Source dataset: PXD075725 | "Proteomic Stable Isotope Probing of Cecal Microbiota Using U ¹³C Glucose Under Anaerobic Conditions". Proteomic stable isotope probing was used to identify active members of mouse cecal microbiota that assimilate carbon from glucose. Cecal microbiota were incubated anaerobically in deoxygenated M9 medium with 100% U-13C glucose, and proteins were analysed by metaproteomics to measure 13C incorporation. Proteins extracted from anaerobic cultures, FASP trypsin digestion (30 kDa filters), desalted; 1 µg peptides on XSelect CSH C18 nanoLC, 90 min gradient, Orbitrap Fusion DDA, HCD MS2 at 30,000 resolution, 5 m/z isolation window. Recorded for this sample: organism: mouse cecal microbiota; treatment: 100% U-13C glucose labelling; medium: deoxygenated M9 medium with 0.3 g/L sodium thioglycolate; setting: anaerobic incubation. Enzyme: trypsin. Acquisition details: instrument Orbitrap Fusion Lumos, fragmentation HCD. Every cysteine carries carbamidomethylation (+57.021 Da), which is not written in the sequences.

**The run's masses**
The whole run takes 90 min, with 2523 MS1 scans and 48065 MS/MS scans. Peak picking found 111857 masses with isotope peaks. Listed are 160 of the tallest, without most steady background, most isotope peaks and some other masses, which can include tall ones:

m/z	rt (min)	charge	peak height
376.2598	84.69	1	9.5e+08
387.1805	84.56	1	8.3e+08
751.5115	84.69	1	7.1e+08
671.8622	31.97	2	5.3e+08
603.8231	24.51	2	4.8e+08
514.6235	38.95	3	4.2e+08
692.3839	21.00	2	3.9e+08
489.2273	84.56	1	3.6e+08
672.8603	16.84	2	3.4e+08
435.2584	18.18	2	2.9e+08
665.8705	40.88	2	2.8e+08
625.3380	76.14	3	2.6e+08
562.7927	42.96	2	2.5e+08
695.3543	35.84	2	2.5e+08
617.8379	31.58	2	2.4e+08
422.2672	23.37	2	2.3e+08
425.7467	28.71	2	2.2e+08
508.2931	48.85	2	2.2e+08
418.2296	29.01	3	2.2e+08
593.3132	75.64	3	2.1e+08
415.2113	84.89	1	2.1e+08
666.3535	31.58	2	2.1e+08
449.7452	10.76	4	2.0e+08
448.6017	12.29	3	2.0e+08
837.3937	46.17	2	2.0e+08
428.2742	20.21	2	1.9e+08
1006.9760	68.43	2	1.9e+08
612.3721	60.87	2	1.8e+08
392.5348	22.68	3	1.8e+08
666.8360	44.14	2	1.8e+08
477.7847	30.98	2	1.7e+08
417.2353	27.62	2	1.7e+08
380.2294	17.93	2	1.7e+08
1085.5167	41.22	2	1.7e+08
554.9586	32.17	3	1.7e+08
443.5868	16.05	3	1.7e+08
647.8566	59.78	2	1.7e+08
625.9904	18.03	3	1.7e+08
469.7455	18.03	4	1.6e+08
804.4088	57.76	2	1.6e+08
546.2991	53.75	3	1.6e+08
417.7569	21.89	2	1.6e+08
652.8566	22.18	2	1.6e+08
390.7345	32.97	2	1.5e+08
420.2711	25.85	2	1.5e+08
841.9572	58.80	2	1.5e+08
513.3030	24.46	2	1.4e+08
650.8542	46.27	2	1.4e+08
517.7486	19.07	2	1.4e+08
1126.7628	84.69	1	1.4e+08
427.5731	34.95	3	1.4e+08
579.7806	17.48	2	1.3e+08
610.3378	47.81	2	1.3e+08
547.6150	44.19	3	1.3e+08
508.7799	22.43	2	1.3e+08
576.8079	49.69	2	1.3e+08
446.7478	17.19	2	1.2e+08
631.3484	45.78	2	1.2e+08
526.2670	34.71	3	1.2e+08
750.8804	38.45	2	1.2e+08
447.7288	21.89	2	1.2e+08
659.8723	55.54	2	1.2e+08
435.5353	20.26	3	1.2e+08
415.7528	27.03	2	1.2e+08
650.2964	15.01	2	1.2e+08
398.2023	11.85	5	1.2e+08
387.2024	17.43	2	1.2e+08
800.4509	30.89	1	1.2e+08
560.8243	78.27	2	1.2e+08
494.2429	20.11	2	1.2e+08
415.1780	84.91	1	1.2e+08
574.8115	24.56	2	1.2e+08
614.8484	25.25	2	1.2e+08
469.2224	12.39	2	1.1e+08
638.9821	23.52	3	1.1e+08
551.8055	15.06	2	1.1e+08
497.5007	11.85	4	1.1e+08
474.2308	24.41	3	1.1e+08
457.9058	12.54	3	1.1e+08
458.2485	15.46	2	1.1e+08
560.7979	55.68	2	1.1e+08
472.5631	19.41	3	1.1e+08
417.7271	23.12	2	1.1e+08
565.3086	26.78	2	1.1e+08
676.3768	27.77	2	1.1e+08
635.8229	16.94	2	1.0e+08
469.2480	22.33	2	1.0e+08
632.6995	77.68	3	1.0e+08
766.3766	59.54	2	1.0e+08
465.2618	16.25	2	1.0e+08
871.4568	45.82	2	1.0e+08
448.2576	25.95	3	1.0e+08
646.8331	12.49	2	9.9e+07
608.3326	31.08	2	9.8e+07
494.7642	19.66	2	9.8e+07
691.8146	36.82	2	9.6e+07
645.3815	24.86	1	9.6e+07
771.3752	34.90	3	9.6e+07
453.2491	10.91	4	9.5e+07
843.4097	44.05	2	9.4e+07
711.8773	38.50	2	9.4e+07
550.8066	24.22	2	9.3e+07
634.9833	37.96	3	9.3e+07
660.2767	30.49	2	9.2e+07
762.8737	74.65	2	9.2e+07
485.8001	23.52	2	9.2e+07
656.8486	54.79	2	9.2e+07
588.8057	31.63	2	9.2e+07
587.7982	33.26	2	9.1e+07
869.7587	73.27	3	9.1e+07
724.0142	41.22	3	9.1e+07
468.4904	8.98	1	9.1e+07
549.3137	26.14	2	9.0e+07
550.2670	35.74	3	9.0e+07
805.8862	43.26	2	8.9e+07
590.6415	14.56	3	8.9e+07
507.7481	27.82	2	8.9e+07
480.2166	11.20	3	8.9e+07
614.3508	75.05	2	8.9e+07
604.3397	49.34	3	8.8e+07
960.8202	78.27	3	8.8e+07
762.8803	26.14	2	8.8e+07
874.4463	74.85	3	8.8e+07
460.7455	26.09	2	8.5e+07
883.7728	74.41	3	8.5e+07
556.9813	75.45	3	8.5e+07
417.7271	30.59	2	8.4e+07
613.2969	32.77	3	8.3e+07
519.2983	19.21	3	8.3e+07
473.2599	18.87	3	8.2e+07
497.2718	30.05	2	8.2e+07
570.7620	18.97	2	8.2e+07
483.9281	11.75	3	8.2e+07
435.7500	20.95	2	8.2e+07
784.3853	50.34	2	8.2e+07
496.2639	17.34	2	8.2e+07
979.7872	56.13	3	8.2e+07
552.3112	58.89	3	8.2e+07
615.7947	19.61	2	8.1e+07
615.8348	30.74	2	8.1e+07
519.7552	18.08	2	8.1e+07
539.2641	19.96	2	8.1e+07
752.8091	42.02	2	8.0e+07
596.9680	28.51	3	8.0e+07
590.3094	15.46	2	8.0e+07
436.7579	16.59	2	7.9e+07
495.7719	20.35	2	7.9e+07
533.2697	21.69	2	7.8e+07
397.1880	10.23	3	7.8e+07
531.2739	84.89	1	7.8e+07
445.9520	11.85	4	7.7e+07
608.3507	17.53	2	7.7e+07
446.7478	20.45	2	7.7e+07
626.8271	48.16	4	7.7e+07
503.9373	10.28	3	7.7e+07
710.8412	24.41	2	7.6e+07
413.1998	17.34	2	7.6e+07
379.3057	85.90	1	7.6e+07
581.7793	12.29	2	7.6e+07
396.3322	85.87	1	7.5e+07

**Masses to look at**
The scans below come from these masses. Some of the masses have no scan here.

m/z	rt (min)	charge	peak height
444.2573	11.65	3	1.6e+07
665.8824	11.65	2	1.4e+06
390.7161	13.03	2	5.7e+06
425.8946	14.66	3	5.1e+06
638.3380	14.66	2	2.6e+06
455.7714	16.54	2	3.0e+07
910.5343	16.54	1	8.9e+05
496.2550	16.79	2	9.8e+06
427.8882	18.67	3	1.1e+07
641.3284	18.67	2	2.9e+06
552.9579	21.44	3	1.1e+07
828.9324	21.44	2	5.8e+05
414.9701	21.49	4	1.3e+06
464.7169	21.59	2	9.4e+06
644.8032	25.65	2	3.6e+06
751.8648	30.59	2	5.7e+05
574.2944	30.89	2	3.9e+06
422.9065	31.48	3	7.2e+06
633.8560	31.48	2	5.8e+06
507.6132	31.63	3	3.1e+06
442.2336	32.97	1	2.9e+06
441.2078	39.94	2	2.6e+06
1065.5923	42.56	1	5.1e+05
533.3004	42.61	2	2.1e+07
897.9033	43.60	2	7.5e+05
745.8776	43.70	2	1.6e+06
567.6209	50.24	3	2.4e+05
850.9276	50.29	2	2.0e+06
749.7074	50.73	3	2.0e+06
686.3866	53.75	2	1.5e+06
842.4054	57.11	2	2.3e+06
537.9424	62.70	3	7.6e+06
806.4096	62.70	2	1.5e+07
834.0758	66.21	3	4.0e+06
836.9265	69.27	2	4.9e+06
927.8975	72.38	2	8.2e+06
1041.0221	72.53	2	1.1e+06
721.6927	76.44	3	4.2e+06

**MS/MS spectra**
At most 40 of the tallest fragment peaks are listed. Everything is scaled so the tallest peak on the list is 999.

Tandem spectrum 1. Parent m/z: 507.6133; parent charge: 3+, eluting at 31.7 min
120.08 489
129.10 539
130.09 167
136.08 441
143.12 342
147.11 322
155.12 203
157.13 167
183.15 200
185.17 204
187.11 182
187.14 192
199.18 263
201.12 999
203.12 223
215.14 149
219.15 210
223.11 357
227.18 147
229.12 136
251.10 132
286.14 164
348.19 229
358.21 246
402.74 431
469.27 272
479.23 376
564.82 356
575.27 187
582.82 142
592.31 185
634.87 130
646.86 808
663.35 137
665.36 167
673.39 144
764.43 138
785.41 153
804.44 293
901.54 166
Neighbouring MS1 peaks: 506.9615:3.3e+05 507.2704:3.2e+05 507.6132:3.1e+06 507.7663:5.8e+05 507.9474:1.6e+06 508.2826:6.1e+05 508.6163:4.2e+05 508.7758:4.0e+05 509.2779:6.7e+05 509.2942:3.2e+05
Peak assignments: 147.11 = y1 | 348.19 = y4 | 479.23 = y5 | 592.31 = y6 | 663.35 = y7 | 582.82 = y11++ | 646.86 = y12++ | 469.27 = y13+++ | 229.12 = b2 | 129.10 = y1-H2O | 130.09 = y1-NH3 | 201.12 = a2 | 120.08 = immonium F
ID: DIKRPFTAIMGGSK
Est. probability: 99%

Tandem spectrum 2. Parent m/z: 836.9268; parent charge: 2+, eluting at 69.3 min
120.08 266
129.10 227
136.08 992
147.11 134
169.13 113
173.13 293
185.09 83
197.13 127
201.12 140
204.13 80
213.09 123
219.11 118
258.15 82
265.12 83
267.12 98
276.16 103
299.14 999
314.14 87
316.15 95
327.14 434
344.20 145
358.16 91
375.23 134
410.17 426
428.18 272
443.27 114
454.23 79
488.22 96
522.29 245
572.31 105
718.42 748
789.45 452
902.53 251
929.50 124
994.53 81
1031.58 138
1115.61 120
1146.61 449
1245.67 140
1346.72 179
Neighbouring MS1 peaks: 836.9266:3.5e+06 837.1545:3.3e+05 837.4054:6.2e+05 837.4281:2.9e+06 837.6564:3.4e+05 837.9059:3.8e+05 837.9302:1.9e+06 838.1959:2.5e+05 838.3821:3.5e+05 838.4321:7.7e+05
Peak assignments: 147.11 = y1 | 276.16 = y2 | 375.23 = y3 | 522.29 = y4 | 718.42 = y6 | 789.45 = y7 | 902.53 = y8 | 1031.58 = y9 | 1146.61 = y10 | 1245.67 = y11 | 1346.72 = y12 | 327.14 = b2 | 428.18 = b3 | 129.10 = y1-H2O | 258.15 = y2-H2O | 410.17 = b3-H2O | 299.14 = a2 | 169.13 = int(PV-CO) | 173.13 = int(TV-CO) | 197.13 = int(PV) | 201.12 = int(TV) | 265.12 = int(YT) | 316.15 = int(TVD) | 344.20 = int(PVF) | 358.16 = int(DEL) | 443.27 = int(PVFV) | 572.31 = int(PVFVE) | 120.08 = immonium F | 136.08 = immonium Y
ID: YYTVDELAPVFVEK
Est. probability: 99%

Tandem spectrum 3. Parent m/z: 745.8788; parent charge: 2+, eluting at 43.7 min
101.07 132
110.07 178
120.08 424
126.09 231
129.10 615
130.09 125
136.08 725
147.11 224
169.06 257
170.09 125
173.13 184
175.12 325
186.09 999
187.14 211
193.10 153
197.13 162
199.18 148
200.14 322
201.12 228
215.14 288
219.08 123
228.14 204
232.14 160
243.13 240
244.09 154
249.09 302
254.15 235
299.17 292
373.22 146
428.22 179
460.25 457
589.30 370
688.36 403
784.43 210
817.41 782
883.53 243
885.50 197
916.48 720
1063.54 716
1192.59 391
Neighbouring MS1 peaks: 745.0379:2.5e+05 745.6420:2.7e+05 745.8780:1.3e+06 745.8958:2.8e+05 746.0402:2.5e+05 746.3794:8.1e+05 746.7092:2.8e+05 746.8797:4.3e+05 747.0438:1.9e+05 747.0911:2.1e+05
Peak assignments: 175.12 = y1 | 373.22 = y3 | 460.25 = y4 | 589.30 = y5 | 688.36 = y6 | 817.41 = y7 | 916.48 = y8 | 1063.54 = y9 | 1192.59 = y10 | 186.09 = b2 | 299.17 = b3 | 428.22 = b4 | 169.06 = b2-NH3 | 200.14 = int(NI-CO) | 215.14 = int(IE-CO) | 228.14 = int(NI) | 243.13 = int(IE) | 120.08 = immonium F
ID: ANIEFVEVESPTR
Est. probability: 99%

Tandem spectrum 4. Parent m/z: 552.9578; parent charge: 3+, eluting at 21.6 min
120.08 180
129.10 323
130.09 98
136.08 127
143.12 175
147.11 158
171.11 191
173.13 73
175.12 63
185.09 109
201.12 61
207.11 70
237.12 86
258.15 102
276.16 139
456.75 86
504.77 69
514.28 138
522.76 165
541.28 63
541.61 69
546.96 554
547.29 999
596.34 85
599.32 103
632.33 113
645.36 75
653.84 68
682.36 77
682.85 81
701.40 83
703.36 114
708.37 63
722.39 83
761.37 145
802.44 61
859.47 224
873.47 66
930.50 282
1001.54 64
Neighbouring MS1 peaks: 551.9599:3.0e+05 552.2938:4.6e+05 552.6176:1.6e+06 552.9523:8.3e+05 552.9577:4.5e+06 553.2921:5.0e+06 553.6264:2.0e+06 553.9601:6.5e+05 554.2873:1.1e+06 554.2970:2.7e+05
Peak assignments: 147.11 = y1 | 276.16 = y2 | 632.33 = y5 | 761.37 = y6 | 522.76 = y8++ | 708.37 = y11++ | 129.10 = y1-H2O | 130.09 = y1-NH3 | 258.15 = y2-H2O | 596.34 = b5-NH3 | 504.77 = b8-NH3++ | 682.36 = b11-H2O++ | 682.85 = b11-NH3++ | 546.96 = parent-H2O+++ | 547.29 = parent-NH3+++
ID: QLKKDPWENIEEK
Est. probability: 99%

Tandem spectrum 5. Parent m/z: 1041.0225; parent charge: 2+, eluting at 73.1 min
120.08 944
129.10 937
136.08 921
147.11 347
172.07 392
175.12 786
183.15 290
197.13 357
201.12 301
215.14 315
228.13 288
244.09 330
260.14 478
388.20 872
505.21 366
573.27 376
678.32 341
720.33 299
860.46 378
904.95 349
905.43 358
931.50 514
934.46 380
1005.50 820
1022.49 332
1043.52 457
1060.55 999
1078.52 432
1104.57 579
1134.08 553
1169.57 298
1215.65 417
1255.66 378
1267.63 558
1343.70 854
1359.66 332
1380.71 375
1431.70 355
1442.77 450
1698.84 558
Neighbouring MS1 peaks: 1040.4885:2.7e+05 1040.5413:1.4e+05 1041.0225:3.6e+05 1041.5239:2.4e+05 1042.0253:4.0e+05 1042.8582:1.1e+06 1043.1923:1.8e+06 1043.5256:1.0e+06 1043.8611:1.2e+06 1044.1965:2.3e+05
Peak assignments: 175.12 = y1 | 720.33 = y6 | 934.46 = y8 | 1005.50 = y9 | 1104.57 = y10 | 1267.63 = y11 | 1380.71 = y12 | 215.14 = b2 | 197.13 = b2-H2O | 1343.70 = b12-H2O | 136.08 = immonium Y
ID: LTEDEILYVATLTNDNTR
Est. probability: 90%

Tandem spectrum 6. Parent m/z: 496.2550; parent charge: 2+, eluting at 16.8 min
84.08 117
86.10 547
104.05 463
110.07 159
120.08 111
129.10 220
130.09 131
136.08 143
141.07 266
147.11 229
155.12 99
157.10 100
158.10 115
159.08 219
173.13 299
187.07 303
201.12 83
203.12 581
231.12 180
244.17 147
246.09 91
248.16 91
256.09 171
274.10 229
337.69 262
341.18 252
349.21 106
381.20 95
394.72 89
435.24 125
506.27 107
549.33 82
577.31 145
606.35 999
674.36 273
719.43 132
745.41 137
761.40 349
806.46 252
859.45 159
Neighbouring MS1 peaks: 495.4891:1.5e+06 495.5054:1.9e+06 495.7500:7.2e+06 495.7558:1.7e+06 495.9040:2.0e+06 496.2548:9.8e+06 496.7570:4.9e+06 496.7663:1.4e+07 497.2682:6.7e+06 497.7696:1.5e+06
Peak assignments: 435.24 = y3 | 506.27 = y4 | 577.31 = y5 | 674.36 = y6 | 337.69 = y6++ | 761.40 = y7 | 381.20 = y7++ | 231.12 = b2 | 203.12 = a2 | 104.05 = immonium M | 136.08 = immonium Y
ID: MVSPAAPYR
Est. probability: 99%

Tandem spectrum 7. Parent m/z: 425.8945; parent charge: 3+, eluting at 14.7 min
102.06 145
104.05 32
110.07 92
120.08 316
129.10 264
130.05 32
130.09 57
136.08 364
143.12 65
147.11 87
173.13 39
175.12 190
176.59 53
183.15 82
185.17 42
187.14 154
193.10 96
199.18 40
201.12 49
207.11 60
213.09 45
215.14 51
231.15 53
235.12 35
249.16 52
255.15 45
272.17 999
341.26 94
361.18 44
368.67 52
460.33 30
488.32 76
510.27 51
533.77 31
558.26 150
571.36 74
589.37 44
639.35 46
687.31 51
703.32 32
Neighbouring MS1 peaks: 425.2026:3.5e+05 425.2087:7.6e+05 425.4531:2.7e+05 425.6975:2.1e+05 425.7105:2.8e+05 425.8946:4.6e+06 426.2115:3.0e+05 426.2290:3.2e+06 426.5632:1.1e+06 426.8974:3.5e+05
Peak assignments: 175.12 = y1 | 272.17 = y2 | 558.26 = y5 | 687.31 = y6 | 341.26 = b3 | 488.32 = b4 | 589.37 = b5 | 255.15 = y2-NH3 | 571.36 = b5-H2O | 460.33 = a4 | 213.09 = int(DP) | 102.06 = immonium E | 120.08 = immonium F
ID: KIVFTEGNDPR
Est. probability: 99%

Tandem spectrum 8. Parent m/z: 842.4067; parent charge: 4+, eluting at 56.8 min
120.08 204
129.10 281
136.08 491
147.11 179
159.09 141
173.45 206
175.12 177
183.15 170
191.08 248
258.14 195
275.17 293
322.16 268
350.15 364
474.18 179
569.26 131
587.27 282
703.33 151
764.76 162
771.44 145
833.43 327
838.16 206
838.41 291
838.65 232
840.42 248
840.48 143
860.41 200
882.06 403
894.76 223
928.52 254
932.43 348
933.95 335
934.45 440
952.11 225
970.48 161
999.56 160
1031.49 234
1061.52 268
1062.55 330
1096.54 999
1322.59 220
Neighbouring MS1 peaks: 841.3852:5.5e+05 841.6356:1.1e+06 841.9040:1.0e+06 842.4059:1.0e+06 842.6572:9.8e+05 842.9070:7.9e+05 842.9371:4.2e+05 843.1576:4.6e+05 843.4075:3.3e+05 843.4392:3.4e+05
Peak assignments: 147.11 = y1 | 275.17 = y2 | 932.43 = y7 | 1031.49 = y8 | 703.33 = y11++ | 860.41 = y14++ | 933.95 = y15++ | 894.76 = y22+++ | 129.10 = y1-H2O | 258.14 = y2-NH3 | 838.16 = parent-NH3++++ | 120.08 = immonium F | 136.08 = immonium Y | 838.41 = parent-NH3++++ M+1 | 838.65 = parent-NH3++++ M+2 | 934.45 = y15++ M+1
ID: ANDGTLIHISTDYVFGKEPYNVPCREDQK
Est. probability: 90%

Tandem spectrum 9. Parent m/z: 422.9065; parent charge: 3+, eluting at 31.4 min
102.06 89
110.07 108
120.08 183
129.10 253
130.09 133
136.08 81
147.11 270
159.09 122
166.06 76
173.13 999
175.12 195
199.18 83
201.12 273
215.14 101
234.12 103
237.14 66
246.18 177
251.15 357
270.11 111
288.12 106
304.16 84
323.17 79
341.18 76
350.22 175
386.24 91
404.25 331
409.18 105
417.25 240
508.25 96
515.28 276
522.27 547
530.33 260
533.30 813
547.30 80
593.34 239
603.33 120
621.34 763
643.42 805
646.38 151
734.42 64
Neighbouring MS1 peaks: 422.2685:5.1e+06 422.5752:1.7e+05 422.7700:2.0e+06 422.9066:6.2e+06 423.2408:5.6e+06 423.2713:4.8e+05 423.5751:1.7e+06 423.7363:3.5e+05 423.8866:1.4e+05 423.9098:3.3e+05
Peak assignments: 147.11 = y1 | 246.18 = y2 | 404.25 = y4 | 533.30 = y5 | 646.38 = y6 | 251.15 = b2 | 350.22 = b3 | 522.27 = b5 | 621.34 = b6 | 734.42 = b7 | 129.10 = y1-H2O | 130.09 = y1-NH3 | 386.24 = y4-H2O | 515.28 = y5-H2O | 603.33 = b6-H2O | 593.34 = a6 | 173.13 = int(TV-CO) | 201.12 = int(TV) | 237.14 = int(HV) | 270.11 = int(EGT-H2O) | 288.12 = int(EGT) | 409.18 = int(HVGD) | 102.06 = immonium E | 110.07 = immonium H
ID: LHVGDVIEGTVK
Est. probability: 99%

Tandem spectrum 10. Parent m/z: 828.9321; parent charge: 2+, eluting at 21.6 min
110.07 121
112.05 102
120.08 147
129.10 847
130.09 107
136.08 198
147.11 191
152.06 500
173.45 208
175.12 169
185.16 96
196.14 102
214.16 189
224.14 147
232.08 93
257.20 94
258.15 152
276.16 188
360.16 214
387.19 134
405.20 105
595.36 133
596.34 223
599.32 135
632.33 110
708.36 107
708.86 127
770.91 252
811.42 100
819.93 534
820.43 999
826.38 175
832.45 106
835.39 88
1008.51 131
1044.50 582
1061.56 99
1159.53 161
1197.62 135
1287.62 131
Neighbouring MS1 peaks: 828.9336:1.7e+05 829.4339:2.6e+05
The same neutral mass as scan 4, in a different charge state and at about the same time. The peaks in common include that scan's y1, y2, y5 and y11++.
Peak assignments: 147.11 = y1 | 276.16 = y2 | 405.20 = y3 | 632.33 = y5 | 1044.50 = y8 | 1159.53 = y9 | 1287.62 = y10 | 708.36 = y11++ | 129.10 = y1-H2O | 130.09 = y1-NH3 | 258.15 = y2-H2O | 387.19 = y3-H2O | 224.14 = b2-H2O | 595.36 = b5-H2O | 596.34 = b5-NH3 | 1008.51 = b8-NH3 | 214.16 = a2 | 819.93 = parent-H2O++ | 820.43 = parent-NH3++ | 257.20 = int(KK) | 708.86 = y11++ M+1
ID: QLKKDPWENIEEK
Est. probability: 99%

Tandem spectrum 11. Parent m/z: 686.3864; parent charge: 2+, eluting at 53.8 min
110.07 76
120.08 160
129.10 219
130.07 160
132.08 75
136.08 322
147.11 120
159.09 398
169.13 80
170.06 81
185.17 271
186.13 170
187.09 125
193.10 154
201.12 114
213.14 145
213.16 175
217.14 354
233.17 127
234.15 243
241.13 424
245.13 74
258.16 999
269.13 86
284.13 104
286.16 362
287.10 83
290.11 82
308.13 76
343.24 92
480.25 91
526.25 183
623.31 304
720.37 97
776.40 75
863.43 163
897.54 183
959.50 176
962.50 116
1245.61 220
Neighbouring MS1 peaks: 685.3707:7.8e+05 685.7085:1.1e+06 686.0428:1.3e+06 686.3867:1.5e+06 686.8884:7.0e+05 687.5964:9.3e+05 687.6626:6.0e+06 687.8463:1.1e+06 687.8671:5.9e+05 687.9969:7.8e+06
Peak assignments: 959.50 = y9 | 480.25 = y9++ | 213.16 = b2 | 185.17 = a2
ID: IVVTPGMIELGSR
Est. probability: 35%

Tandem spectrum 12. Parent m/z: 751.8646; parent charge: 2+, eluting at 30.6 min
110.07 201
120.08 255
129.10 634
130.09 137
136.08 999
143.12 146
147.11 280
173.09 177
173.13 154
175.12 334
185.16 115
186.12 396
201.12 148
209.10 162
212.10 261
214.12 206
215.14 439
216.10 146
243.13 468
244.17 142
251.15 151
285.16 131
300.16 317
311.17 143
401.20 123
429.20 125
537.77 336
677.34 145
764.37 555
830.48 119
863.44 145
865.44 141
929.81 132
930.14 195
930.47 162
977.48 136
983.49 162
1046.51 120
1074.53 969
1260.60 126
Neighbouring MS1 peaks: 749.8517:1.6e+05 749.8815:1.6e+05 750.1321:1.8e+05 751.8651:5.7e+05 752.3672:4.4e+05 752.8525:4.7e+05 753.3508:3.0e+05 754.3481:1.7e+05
Peak assignments: 175.12 = y1 | 677.34 = y5 | 764.37 = y6 | 863.44 = y7 | 977.48 = y8 | 1074.53 = y9 | 537.77 = y9++ | 1260.60 = y11 | 243.13 = b2 | 300.16 = b3 | 429.20 = b4 | 215.14 = a2 | 401.20 = a4 | 186.12 = int(NV-CO) | 212.10 = int(PN) | 214.12 = int(NV) | 311.17 = int(PNV)
ID: IEGEPNVSSTQWR
Est. probability: 99%

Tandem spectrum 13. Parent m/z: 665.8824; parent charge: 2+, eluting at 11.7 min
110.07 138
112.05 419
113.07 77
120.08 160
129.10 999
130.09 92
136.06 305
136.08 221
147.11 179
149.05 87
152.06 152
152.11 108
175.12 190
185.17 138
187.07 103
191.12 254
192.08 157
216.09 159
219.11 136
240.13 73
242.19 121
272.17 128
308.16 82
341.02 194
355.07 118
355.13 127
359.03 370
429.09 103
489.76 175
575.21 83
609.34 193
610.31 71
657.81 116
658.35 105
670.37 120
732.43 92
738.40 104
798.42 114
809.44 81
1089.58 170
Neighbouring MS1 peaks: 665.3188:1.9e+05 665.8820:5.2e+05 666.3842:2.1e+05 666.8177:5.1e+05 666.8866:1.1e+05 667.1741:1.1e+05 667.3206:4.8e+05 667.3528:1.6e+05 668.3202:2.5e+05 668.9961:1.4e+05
Peak assignments: 147.11 = y1 | 732.43 = y6 | 1089.58 = y9 | 609.34 = y10++ | 242.19 = b2 | 129.10 = y1-H2O | 130.09 = y1-NH3
ID: IKEDISQIKEK
Est. probability: 90%

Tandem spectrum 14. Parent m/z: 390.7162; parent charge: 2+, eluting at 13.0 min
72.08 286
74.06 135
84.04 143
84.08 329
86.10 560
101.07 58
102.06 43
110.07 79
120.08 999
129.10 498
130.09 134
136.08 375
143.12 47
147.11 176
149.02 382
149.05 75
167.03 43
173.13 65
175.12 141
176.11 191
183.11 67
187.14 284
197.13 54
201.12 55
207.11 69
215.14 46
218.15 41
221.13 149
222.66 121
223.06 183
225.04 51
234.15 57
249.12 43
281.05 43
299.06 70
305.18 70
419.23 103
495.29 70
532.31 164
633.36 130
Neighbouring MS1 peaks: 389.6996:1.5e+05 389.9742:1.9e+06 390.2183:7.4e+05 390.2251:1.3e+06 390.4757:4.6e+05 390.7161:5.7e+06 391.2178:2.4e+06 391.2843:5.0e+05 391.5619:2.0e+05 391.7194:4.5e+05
Peak assignments: 147.11 = y1 | 218.15 = y2 | 305.18 = y3 | 419.23 = y4 | 532.31 = y5 | 633.36 = y6 | 249.12 = b2 | 129.10 = y1-H2O | 130.09 = y1-NH3 | 201.12 = y2-NH3 | 221.13 = a2 | 74.06 = immonium T | 84.08 = immonium K-NH3 | 86.10 = immonium L/I | 120.08 = immonium F
ID: FTINSAK
Est. probability: 95%

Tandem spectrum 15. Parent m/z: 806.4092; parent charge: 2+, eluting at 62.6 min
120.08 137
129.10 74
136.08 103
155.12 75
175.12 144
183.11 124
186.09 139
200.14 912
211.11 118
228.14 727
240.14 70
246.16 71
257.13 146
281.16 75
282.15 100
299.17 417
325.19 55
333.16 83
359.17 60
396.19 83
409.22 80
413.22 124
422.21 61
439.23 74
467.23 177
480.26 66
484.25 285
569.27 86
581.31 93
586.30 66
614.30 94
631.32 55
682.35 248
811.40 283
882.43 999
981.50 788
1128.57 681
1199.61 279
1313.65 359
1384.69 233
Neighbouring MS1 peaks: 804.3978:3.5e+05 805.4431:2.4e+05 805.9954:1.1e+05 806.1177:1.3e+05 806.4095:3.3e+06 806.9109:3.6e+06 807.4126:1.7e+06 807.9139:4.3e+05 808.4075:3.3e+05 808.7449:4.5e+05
Peak assignments: 175.12 = y1 | 246.16 = y2 | 409.22 = y3 | 480.26 = y4 | 581.31 = y5 | 682.35 = y6 | 811.40 = y7 | 882.43 = y8 | 981.50 = y9 | 1128.57 = y10 | 1199.61 = y11 | 1313.65 = y12 | 1384.69 = y13 | 228.14 = b2 | 299.17 = b3 | 413.22 = b4 | 484.25 = b5 | 631.32 = b6 | 211.11 = b2-NH3 | 281.16 = b3-H2O | 282.15 = b3-NH3 | 396.19 = b4-NH3 | 467.23 = b5-NH3 | 614.30 = b6-NH3 | 200.14 = a2 | 186.09 = int(AN) | 257.13 = int(ANA) | 333.16 = int(NAF) | 120.08 = immonium F | 136.08 = immonium Y
ID: NLANAFVAETTAYAR
Est. probability: 99%

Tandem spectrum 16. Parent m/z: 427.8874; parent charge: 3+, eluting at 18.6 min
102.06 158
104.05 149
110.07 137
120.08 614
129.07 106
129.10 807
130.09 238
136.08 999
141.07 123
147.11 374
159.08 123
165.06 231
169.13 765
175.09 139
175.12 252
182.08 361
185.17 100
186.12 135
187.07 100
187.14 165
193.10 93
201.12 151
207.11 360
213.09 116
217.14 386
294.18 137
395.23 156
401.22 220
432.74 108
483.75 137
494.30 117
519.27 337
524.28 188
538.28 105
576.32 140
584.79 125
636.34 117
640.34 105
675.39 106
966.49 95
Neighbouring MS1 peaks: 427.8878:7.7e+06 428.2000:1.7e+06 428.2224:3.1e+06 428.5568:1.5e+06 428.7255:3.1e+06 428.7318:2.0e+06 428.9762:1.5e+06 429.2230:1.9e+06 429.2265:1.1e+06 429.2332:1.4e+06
Peak assignments: 147.11 = y1 | 294.18 = y2 | 395.23 = y3 | 494.30 = y4 | 966.49 = y8 | 483.75 = y8++ | 519.27 = y9++ | 584.79 = y10++ | 129.10 = y1-H2O | 130.09 = y1-NH3 | 217.14 = a2 | 104.05 = immonium M | 120.08 = immonium F
ID: LMADDNKVTFK
Est. probability: 99%

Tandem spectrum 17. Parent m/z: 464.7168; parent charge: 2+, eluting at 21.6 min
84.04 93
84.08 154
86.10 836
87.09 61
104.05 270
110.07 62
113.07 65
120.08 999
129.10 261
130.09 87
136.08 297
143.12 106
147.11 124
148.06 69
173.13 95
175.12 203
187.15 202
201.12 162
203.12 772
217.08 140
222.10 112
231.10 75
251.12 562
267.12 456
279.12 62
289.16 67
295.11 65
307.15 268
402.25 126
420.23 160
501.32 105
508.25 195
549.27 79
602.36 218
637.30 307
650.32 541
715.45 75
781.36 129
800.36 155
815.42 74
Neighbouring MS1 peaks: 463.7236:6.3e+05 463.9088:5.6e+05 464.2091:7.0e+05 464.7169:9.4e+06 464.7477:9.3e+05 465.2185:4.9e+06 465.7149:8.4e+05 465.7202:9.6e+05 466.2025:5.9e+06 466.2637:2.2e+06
Peak assignments: 147.11 = y1 | 307.15 = y2 | 420.23 = y3 | 549.27 = y4 | 650.32 = y5 | 781.36 = y6 | 279.12 = b2 | 129.10 = y1-H2O | 130.09 = y1-NH3 | 251.12 = a2 | 231.10 = int(TE) | 84.04 = immonium E-H2O | 84.08 = immonium K-NH3 | 86.10 = immonium L/I | 104.05 = immonium M | 120.08 = immonium F
ID: FMTELCK
Est. probability: 99%

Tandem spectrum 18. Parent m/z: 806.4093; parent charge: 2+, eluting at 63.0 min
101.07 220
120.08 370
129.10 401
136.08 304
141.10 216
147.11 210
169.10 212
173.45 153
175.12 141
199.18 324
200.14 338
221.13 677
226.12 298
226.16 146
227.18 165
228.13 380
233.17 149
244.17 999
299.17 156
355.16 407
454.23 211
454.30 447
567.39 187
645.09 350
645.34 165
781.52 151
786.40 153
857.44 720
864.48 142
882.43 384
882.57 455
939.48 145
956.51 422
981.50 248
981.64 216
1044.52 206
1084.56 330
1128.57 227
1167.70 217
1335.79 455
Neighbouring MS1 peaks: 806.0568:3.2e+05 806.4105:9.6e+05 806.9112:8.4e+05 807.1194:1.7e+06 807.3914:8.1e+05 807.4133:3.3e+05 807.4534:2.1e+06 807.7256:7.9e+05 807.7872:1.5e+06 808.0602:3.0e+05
The same precursor as scan 15 and at about the same time. The peaks in common include scan 15's b2, b3, y1, y8, y9 and y10.
Peak assignments: 175.12 = y1 | 882.43 = y8 | 981.50 = y9 | 1128.57 = y10 | 228.13 = b2 | 299.17 = b3 | 200.14 = a2 | 120.08 = immonium F | 136.08 = immonium Y
ID: NLANAFVAETTAYAR
Est. probability: 90%

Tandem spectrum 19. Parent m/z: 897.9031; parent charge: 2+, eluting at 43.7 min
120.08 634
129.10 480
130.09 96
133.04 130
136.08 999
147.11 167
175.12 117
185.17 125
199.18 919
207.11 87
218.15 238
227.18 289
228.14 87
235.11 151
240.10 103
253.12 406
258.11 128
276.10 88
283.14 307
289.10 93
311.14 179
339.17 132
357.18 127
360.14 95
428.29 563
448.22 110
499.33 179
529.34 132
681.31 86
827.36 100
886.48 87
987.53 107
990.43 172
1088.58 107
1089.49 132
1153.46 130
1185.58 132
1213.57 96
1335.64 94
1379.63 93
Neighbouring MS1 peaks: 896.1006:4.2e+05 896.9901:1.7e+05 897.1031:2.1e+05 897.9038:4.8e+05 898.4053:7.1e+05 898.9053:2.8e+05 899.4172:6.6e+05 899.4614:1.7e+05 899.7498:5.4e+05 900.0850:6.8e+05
Peak assignments: 253.12 = y2 | 227.18 = b2 | 1379.63 = b12 | 235.11 = y2-H2O | 681.31 = b12-H2O++ | 199.18 = a2 | 283.14 = int(YF-CO) | 289.10 = int(CQ) | 311.14 = int(YF) | 360.14 = int(CQA) | 120.08 = immonium F | 133.04 = immonium C(cam) | 136.08 = immonium Y
ID: IIGDNTDKYCQAYFS
Est. probability: 60%

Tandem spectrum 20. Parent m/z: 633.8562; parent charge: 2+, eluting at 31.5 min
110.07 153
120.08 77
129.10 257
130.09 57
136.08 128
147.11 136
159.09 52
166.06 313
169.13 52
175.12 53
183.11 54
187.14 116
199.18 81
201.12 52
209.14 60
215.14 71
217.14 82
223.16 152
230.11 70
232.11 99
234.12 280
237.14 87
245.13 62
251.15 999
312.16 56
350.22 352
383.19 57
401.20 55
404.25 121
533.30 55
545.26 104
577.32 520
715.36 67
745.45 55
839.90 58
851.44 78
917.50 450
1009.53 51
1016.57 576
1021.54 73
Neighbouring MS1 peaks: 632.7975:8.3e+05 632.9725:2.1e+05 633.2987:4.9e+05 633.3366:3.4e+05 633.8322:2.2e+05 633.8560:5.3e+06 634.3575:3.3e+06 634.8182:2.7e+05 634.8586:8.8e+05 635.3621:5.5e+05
Same neutral mass as scan 9, in a different charge state and at about the same time. Shared peaks include that scan's b2, b3, y1, y4 and y5.
Peak assignments: 147.11 = y1 | 404.25 = y4 | 533.30 = y5 | 745.45 = y7 | 917.50 = y9 | 1016.57 = y10 | 577.32 = y11++ | 251.15 = b2 | 350.22 = b3 | 1021.54 = b10 | 129.10 = y1-H2O | 130.09 = y1-NH3 | 223.16 = a2 | 183.11 = int(TV-H2O) | 201.12 = int(TV) | 209.14 = int(HV-CO) | 237.14 = int(HV) | 401.20 = int(IEGT) | 110.07 = immonium H
ID: LHVGDVIEGTVK
Est. probability: 99%

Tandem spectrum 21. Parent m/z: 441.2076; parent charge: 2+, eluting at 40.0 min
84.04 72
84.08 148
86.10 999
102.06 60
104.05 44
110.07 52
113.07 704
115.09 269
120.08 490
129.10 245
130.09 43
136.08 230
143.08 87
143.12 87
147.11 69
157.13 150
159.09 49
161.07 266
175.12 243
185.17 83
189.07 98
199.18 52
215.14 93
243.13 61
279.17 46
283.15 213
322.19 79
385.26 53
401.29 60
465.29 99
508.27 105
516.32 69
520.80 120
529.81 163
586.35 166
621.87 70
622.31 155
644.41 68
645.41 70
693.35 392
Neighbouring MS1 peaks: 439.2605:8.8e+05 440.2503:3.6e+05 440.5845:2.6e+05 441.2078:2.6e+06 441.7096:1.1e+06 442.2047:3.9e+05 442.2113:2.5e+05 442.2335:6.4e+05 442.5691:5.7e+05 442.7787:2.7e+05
Peak assignments: 175.12 = y1 | 322.19 = y2 | 508.27 = y3 | 622.31 = y4 | 693.35 = y5 | 189.07 = b2 | 161.07 = a2 | 104.05 = immonium M | 120.08 = immonium F | 159.09 = immonium W
ID: GMANWFR
Est. probability: 90%

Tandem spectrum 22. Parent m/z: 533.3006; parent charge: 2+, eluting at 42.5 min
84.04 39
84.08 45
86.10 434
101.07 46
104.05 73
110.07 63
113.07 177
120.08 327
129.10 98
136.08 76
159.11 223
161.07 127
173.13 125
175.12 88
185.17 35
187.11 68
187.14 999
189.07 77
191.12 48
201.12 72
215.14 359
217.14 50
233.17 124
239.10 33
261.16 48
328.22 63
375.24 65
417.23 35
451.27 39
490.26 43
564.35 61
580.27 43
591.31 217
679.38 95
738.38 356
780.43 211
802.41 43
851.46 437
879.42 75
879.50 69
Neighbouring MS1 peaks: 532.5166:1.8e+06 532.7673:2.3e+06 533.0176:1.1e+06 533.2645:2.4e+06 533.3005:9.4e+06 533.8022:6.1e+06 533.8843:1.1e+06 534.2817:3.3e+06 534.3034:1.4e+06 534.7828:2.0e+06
Peak assignments: 175.12 = y1 | 375.24 = y3 | 490.26 = y4 | 591.31 = y5 | 738.38 = y6 | 851.46 = y7 | 215.14 = b2 | 328.22 = b3 | 417.23 = y7-H2O++ | 187.14 = a2 | 173.13 = int(IS-CO) | 201.12 = int(IS) | 233.17 = int(IF-CO) | 261.16 = int(IF) | 86.10 = immonium L/I | 120.08 = immonium F
ID: TIIFTDISR
Est. probability: 99%

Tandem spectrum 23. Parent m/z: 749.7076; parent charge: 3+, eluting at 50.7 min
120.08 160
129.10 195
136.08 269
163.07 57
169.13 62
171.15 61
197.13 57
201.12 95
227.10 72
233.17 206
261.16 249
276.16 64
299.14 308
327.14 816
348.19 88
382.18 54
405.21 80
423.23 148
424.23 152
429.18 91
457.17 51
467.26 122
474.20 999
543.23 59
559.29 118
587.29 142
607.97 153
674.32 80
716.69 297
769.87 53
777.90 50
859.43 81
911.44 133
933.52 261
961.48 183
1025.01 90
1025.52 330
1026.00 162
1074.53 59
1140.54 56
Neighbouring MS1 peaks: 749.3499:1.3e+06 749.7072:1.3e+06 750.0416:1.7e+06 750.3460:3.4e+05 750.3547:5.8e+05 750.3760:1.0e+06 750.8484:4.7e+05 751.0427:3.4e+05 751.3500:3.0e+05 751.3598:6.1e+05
Peak assignments: -
ID: no peptide assigned

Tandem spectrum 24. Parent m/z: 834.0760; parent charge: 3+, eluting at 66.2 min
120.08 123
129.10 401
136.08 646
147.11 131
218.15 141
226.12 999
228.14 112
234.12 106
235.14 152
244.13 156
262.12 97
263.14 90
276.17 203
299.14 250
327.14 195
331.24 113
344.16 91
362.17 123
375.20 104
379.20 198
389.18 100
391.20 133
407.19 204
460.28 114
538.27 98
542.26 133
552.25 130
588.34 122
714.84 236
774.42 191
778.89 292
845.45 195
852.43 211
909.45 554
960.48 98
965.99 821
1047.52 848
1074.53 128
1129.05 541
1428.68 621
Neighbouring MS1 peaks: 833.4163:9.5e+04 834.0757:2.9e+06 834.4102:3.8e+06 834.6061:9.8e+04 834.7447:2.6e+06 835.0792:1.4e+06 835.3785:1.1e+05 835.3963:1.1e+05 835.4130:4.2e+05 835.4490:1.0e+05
Peak assignments: 147.11 = y1 | 218.15 = y2 | 331.24 = y3 | 460.28 = y4 | 588.34 = y5 | 774.42 = y6 | 845.45 = y7 | 960.48 = y8 | 1074.53 = y9 | 1428.68 = y12 | 714.84 = y12++ | 778.89 = y13++ | 852.43 = y14++ | 909.45 = y15++ | 965.99 = y16++ | 1047.52 = y17++ | 1129.05 = y18++ | 244.13 = b3 | 407.19 = b4 | 129.10 = y1-H2O | 379.20 = y6-NH3++ | 226.12 = b3-H2O | 389.18 = b4-H2O | 552.25 = b5-H2O | 228.14 = int(LN) | 234.12 = int(NF-CO) | 235.14 = int(VY-CO) | 262.12 = int(NF) | 263.14 = int(VY) | 276.17 = int(FK) | 299.14 = int(YY-CO) | 327.14 = int(YY) | 375.20 = int(LNF) | 391.20 = int(YLN) | 538.27 = int(YLNF) | 120.08 = immonium F | 136.08 = immonium Y
ID: GSVYYLNFKPEQNDAWQELAK
Est. probability: 99%

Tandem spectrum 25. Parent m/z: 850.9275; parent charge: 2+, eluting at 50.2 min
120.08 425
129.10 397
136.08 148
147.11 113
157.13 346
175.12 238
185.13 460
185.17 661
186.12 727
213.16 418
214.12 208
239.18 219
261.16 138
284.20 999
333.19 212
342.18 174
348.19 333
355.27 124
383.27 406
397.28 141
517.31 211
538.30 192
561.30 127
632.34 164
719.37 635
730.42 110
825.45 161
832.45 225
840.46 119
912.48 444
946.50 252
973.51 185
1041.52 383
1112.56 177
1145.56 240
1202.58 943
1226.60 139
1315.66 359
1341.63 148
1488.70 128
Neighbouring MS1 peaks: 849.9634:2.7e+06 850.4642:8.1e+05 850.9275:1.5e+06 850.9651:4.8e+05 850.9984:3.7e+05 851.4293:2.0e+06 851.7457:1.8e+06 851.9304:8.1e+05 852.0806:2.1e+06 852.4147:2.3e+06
Peak assignments: 175.12 = y1 | 538.30 = y4 | 825.45 = y7 | 912.48 = y8 | 1041.52 = y9 | 1112.56 = y10 | 1226.60 = y11 | 1341.63 = y12 | 1488.70 = y13 | 213.16 = b2 | 1145.56 = b11-H2O | 185.17 = a2 | 120.08 = immonium F | 136.08 = immonium Y
ID: IVFDNAESSTVSYIR
Est. probability: 99%

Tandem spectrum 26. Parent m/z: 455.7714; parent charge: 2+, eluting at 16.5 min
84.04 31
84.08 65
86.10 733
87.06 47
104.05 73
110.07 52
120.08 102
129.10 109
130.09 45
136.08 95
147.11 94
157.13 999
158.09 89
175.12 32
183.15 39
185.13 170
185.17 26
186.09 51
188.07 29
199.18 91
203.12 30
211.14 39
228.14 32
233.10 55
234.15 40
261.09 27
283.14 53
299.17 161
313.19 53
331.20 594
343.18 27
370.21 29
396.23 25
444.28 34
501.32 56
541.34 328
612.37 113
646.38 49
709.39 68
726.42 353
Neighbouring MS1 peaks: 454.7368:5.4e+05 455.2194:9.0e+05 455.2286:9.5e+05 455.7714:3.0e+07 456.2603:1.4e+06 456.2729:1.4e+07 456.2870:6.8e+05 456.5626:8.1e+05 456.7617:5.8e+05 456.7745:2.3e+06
Peak assignments: 147.11 = y1 | 234.15 = y2 | 331.20 = y3 | 444.28 = y4 | 541.34 = y5 | 612.37 = y6 | 726.42 = y7 | 185.13 = b2 | 299.17 = b3 | 370.21 = b4 | 129.10 = y1-H2O | 130.09 = y1-NH3 | 313.19 = y3-H2O | 709.39 = y7-NH3 | 157.13 = a2 | 158.09 = int(NA-CO) | 183.15 = int(PL-CO) | 186.09 = int(NA) | 211.14 = int(PL) | 228.14 = int(IN) | 283.14 = int(NAP) | 396.23 = int(INAP) | 84.08 = immonium K-NH3 | 86.10 = immonium L/I | 87.06 = immonium N
ID: AINAPLPSK
Est. probability: 99%

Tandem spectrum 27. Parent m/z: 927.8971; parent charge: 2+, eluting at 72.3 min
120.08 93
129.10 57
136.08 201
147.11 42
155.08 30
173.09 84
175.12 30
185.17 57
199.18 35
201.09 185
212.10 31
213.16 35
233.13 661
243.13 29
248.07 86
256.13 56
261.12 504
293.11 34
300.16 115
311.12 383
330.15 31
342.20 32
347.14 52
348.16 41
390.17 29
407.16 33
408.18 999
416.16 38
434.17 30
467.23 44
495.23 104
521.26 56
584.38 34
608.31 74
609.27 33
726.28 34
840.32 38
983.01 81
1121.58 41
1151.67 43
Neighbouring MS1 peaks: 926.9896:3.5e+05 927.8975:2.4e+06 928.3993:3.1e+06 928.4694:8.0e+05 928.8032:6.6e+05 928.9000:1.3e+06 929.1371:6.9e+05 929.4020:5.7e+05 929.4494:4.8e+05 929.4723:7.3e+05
Peak assignments: 311.12 = y2 | 408.18 = y3 | 521.26 = y4 | 248.07 = b2 | 347.14 = b3 | 434.17 = b4 | 726.28 = b6 | 840.32 = b7 | 293.11 = y2-H2O | 390.17 = y3-H2O | 416.16 = b4-H2O | 212.10 = int(NP) | 233.13 = int(PY-CO) | 261.12 = int(PY) | 330.15 = int(PSY-H2O) | 348.16 = int(PSY) | 407.16 = int(YEN) | 495.23 = int(PSYF) | 608.31 = int(PSYFI) | 120.08 = immonium F | 136.08 = immonium Y
ID: SCVSYENPSYFIPYE
Est. probability: 99%

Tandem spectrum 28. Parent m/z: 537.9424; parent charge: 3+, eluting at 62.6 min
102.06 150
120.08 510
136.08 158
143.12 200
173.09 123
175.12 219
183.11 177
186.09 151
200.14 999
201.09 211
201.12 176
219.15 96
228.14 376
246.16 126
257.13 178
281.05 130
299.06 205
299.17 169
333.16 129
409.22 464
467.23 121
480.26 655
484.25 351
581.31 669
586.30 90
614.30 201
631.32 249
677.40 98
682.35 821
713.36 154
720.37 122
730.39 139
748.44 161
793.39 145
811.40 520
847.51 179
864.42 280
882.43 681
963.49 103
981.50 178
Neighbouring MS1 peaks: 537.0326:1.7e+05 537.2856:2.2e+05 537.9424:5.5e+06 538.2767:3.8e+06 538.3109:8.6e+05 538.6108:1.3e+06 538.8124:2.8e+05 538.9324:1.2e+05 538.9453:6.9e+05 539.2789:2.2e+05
Same neutral mass as scan 18, at another charge and at about the same time. The peaks in common include that scan's b2, b3, y1, y8 and y9.
Peak assignments: 175.12 = y1 | 246.16 = y2 | 409.22 = y3 | 480.26 = y4 | 581.31 = y5 | 682.35 = y6 | 811.40 = y7 | 882.43 = y8 | 981.50 = y9 | 228.14 = b2 | 299.17 = b3 | 484.25 = b5 | 631.32 = b6 | 730.39 = b7 | 793.39 = y7-H2O | 864.42 = y8-H2O | 963.49 = y9-H2O | 467.23 = b5-NH3 | 614.30 = b6-NH3 | 713.36 = b7-NH3 | 200.14 = a2 | 173.09 = int(TA) | 186.09 = int(AN) | 201.09 = int(AE) | 257.13 = int(ANA) | 333.16 = int(NAF) | 102.06 = immonium E | 120.08 = immonium F | 136.08 = immonium Y
ID: NLANAFVAETTAYAR
Est. probability: 99%

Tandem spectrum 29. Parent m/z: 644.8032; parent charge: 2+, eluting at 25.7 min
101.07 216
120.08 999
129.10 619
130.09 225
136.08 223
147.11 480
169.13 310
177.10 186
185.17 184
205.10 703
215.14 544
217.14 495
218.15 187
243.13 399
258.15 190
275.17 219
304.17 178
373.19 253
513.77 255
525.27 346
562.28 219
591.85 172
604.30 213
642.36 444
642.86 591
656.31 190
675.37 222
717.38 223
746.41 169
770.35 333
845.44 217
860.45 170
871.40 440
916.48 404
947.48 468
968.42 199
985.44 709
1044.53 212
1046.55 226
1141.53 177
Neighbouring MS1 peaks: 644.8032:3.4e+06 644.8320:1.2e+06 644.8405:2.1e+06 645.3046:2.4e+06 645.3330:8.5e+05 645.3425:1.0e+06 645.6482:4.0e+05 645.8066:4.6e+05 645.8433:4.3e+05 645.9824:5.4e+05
Peak assignments: 147.11 = y1 | 275.17 = y2 | 525.27 = y4 | 656.31 = y5 | 770.35 = y6 | 871.40 = y7 | 985.44 = y8 | 1141.53 = y10 | 205.10 = b2 | 304.17 = b3 | 129.10 = y1-H2O | 130.09 = y1-NH3 | 258.15 = y2-NH3 | 968.42 = y8-NH3 | 177.10 = a2 | 101.07 = immonium Q | 120.08 = immonium F | 136.08 = immonium Y
ID: FGVNTNMSYQK
Est. probability: 99%
Apparently also in the isolation window: ELVSNAIDATQK, 2+, precursor 644.84. Ions: 243.13 = b2 | 562.28 = y5 | 675.37 = y6 | 746.41 = y7 | 860.45 = y8 | 947.48 = y9 | 1046.55 = y10

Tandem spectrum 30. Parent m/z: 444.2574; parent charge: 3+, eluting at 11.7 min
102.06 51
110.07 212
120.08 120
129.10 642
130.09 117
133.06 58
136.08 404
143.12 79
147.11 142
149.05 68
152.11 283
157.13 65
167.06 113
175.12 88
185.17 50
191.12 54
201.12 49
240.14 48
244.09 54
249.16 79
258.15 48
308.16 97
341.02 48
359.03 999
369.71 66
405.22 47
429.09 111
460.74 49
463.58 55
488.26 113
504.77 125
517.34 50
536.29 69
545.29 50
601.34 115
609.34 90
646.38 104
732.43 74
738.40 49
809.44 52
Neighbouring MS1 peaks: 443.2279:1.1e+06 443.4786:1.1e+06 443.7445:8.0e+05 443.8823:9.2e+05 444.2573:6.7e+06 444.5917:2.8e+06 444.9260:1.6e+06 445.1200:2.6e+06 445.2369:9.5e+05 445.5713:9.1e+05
Same neutral mass as scan 13, in a different charge state and at about the same time. Recurring here: that scan's y1, y6 and y10++.
Peak assignments: 147.11 = y1 | 517.34 = y4 | 732.43 = y6 | 545.29 = y9++ | 609.34 = y10++ | 129.10 = y1-H2O | 130.09 = y1-NH3 | 258.15 = y2-H2O | 536.29 = y9-H2O++ | 102.06 = immonium E
ID: IKEDISQIKEK
Est. probability: 90%

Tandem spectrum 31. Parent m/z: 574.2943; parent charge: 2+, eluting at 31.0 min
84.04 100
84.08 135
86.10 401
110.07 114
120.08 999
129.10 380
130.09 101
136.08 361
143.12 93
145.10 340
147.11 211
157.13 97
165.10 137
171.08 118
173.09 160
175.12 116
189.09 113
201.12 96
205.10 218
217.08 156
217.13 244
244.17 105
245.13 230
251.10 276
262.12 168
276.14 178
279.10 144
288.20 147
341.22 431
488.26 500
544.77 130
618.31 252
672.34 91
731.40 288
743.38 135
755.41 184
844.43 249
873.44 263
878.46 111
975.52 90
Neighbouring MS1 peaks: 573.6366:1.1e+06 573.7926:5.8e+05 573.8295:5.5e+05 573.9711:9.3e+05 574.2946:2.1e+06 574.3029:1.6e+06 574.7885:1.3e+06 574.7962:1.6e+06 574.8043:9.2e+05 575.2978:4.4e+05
Peak assignments: -
ID: no peptide assigned

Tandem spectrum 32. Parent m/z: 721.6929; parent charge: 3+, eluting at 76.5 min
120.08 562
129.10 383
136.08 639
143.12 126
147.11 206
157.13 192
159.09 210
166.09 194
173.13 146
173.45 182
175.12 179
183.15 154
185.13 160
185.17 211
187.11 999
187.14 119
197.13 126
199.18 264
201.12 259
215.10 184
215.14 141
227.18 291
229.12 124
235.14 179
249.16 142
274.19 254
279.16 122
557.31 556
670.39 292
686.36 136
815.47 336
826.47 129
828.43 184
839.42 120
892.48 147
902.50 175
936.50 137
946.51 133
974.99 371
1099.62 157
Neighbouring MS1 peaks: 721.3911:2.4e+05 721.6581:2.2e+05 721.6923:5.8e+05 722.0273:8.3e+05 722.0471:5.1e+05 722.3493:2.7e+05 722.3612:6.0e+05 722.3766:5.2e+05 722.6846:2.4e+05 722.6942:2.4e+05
Peak assignments: 147.11 = y1 | 839.42 = y14++ | 974.99 = y17++ | 215.10 = b2 | 129.10 = y1-H2O | 187.11 = a2 | 159.09 = immonium W
ID: DVGTIDSLWEANMDLLDKK
Est. probability: 60%

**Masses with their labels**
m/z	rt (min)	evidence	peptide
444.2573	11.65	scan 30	IKEDISQIKEK
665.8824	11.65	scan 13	IKEDISQIKEK
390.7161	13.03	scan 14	FTINSAK
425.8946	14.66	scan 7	KIVFTEGNDPR
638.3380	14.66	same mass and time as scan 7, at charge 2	KIVFTEGNDPR
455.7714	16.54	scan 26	AINAPLPSK
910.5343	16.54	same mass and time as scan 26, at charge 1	AINAPLPSK
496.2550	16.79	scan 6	MVSPAAPYR
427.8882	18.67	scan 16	LMADDNKVTFK
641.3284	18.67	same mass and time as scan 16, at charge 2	LMADDNKVTFK
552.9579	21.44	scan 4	QLKKDPWENIEEK
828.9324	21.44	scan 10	QLKKDPWENIEEK
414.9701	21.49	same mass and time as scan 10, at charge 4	QLKKDPWENIEEK
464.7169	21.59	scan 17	FMTELCK
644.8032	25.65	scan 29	FGVNTNMSYQK
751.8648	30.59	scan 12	IEGEPNVSSTQWR
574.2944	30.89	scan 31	not assigned
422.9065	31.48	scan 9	LHVGDVIEGTVK
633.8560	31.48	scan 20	LHVGDVIEGTVK
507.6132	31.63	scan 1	DIKRPFTAIMGGSK
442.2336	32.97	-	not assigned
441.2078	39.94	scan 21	GMANWFR
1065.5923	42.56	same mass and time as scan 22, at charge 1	TIIFTDISR
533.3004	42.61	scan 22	TIIFTDISR
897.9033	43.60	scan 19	IIGDNTDKYCQAYFS (uncertain)
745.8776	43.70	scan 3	ANIEFVEVESPTR
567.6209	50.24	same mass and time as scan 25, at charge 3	IVFDNAESSTVSYIR
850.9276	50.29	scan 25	IVFDNAESSTVSYIR
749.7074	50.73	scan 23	not assigned
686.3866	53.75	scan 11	IVVTPGMIELGSR (only a guess)
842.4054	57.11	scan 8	ANDGTLIHISTDYVFGKEPYNVPCREDQK
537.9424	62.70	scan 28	NLANAFVAETTAYAR
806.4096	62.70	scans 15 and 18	NLANAFVAETTAYAR
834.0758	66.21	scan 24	GSVYYLNFKPEQNDAWQELAK
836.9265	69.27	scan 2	YYTVDELAPVFVEK
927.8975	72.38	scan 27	SCVSYENPSYFIPYE
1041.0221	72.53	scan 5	LTEDEILYVATLTNDNTR
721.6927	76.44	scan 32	DVGTIDSLWEANMDLLDKK (uncertain)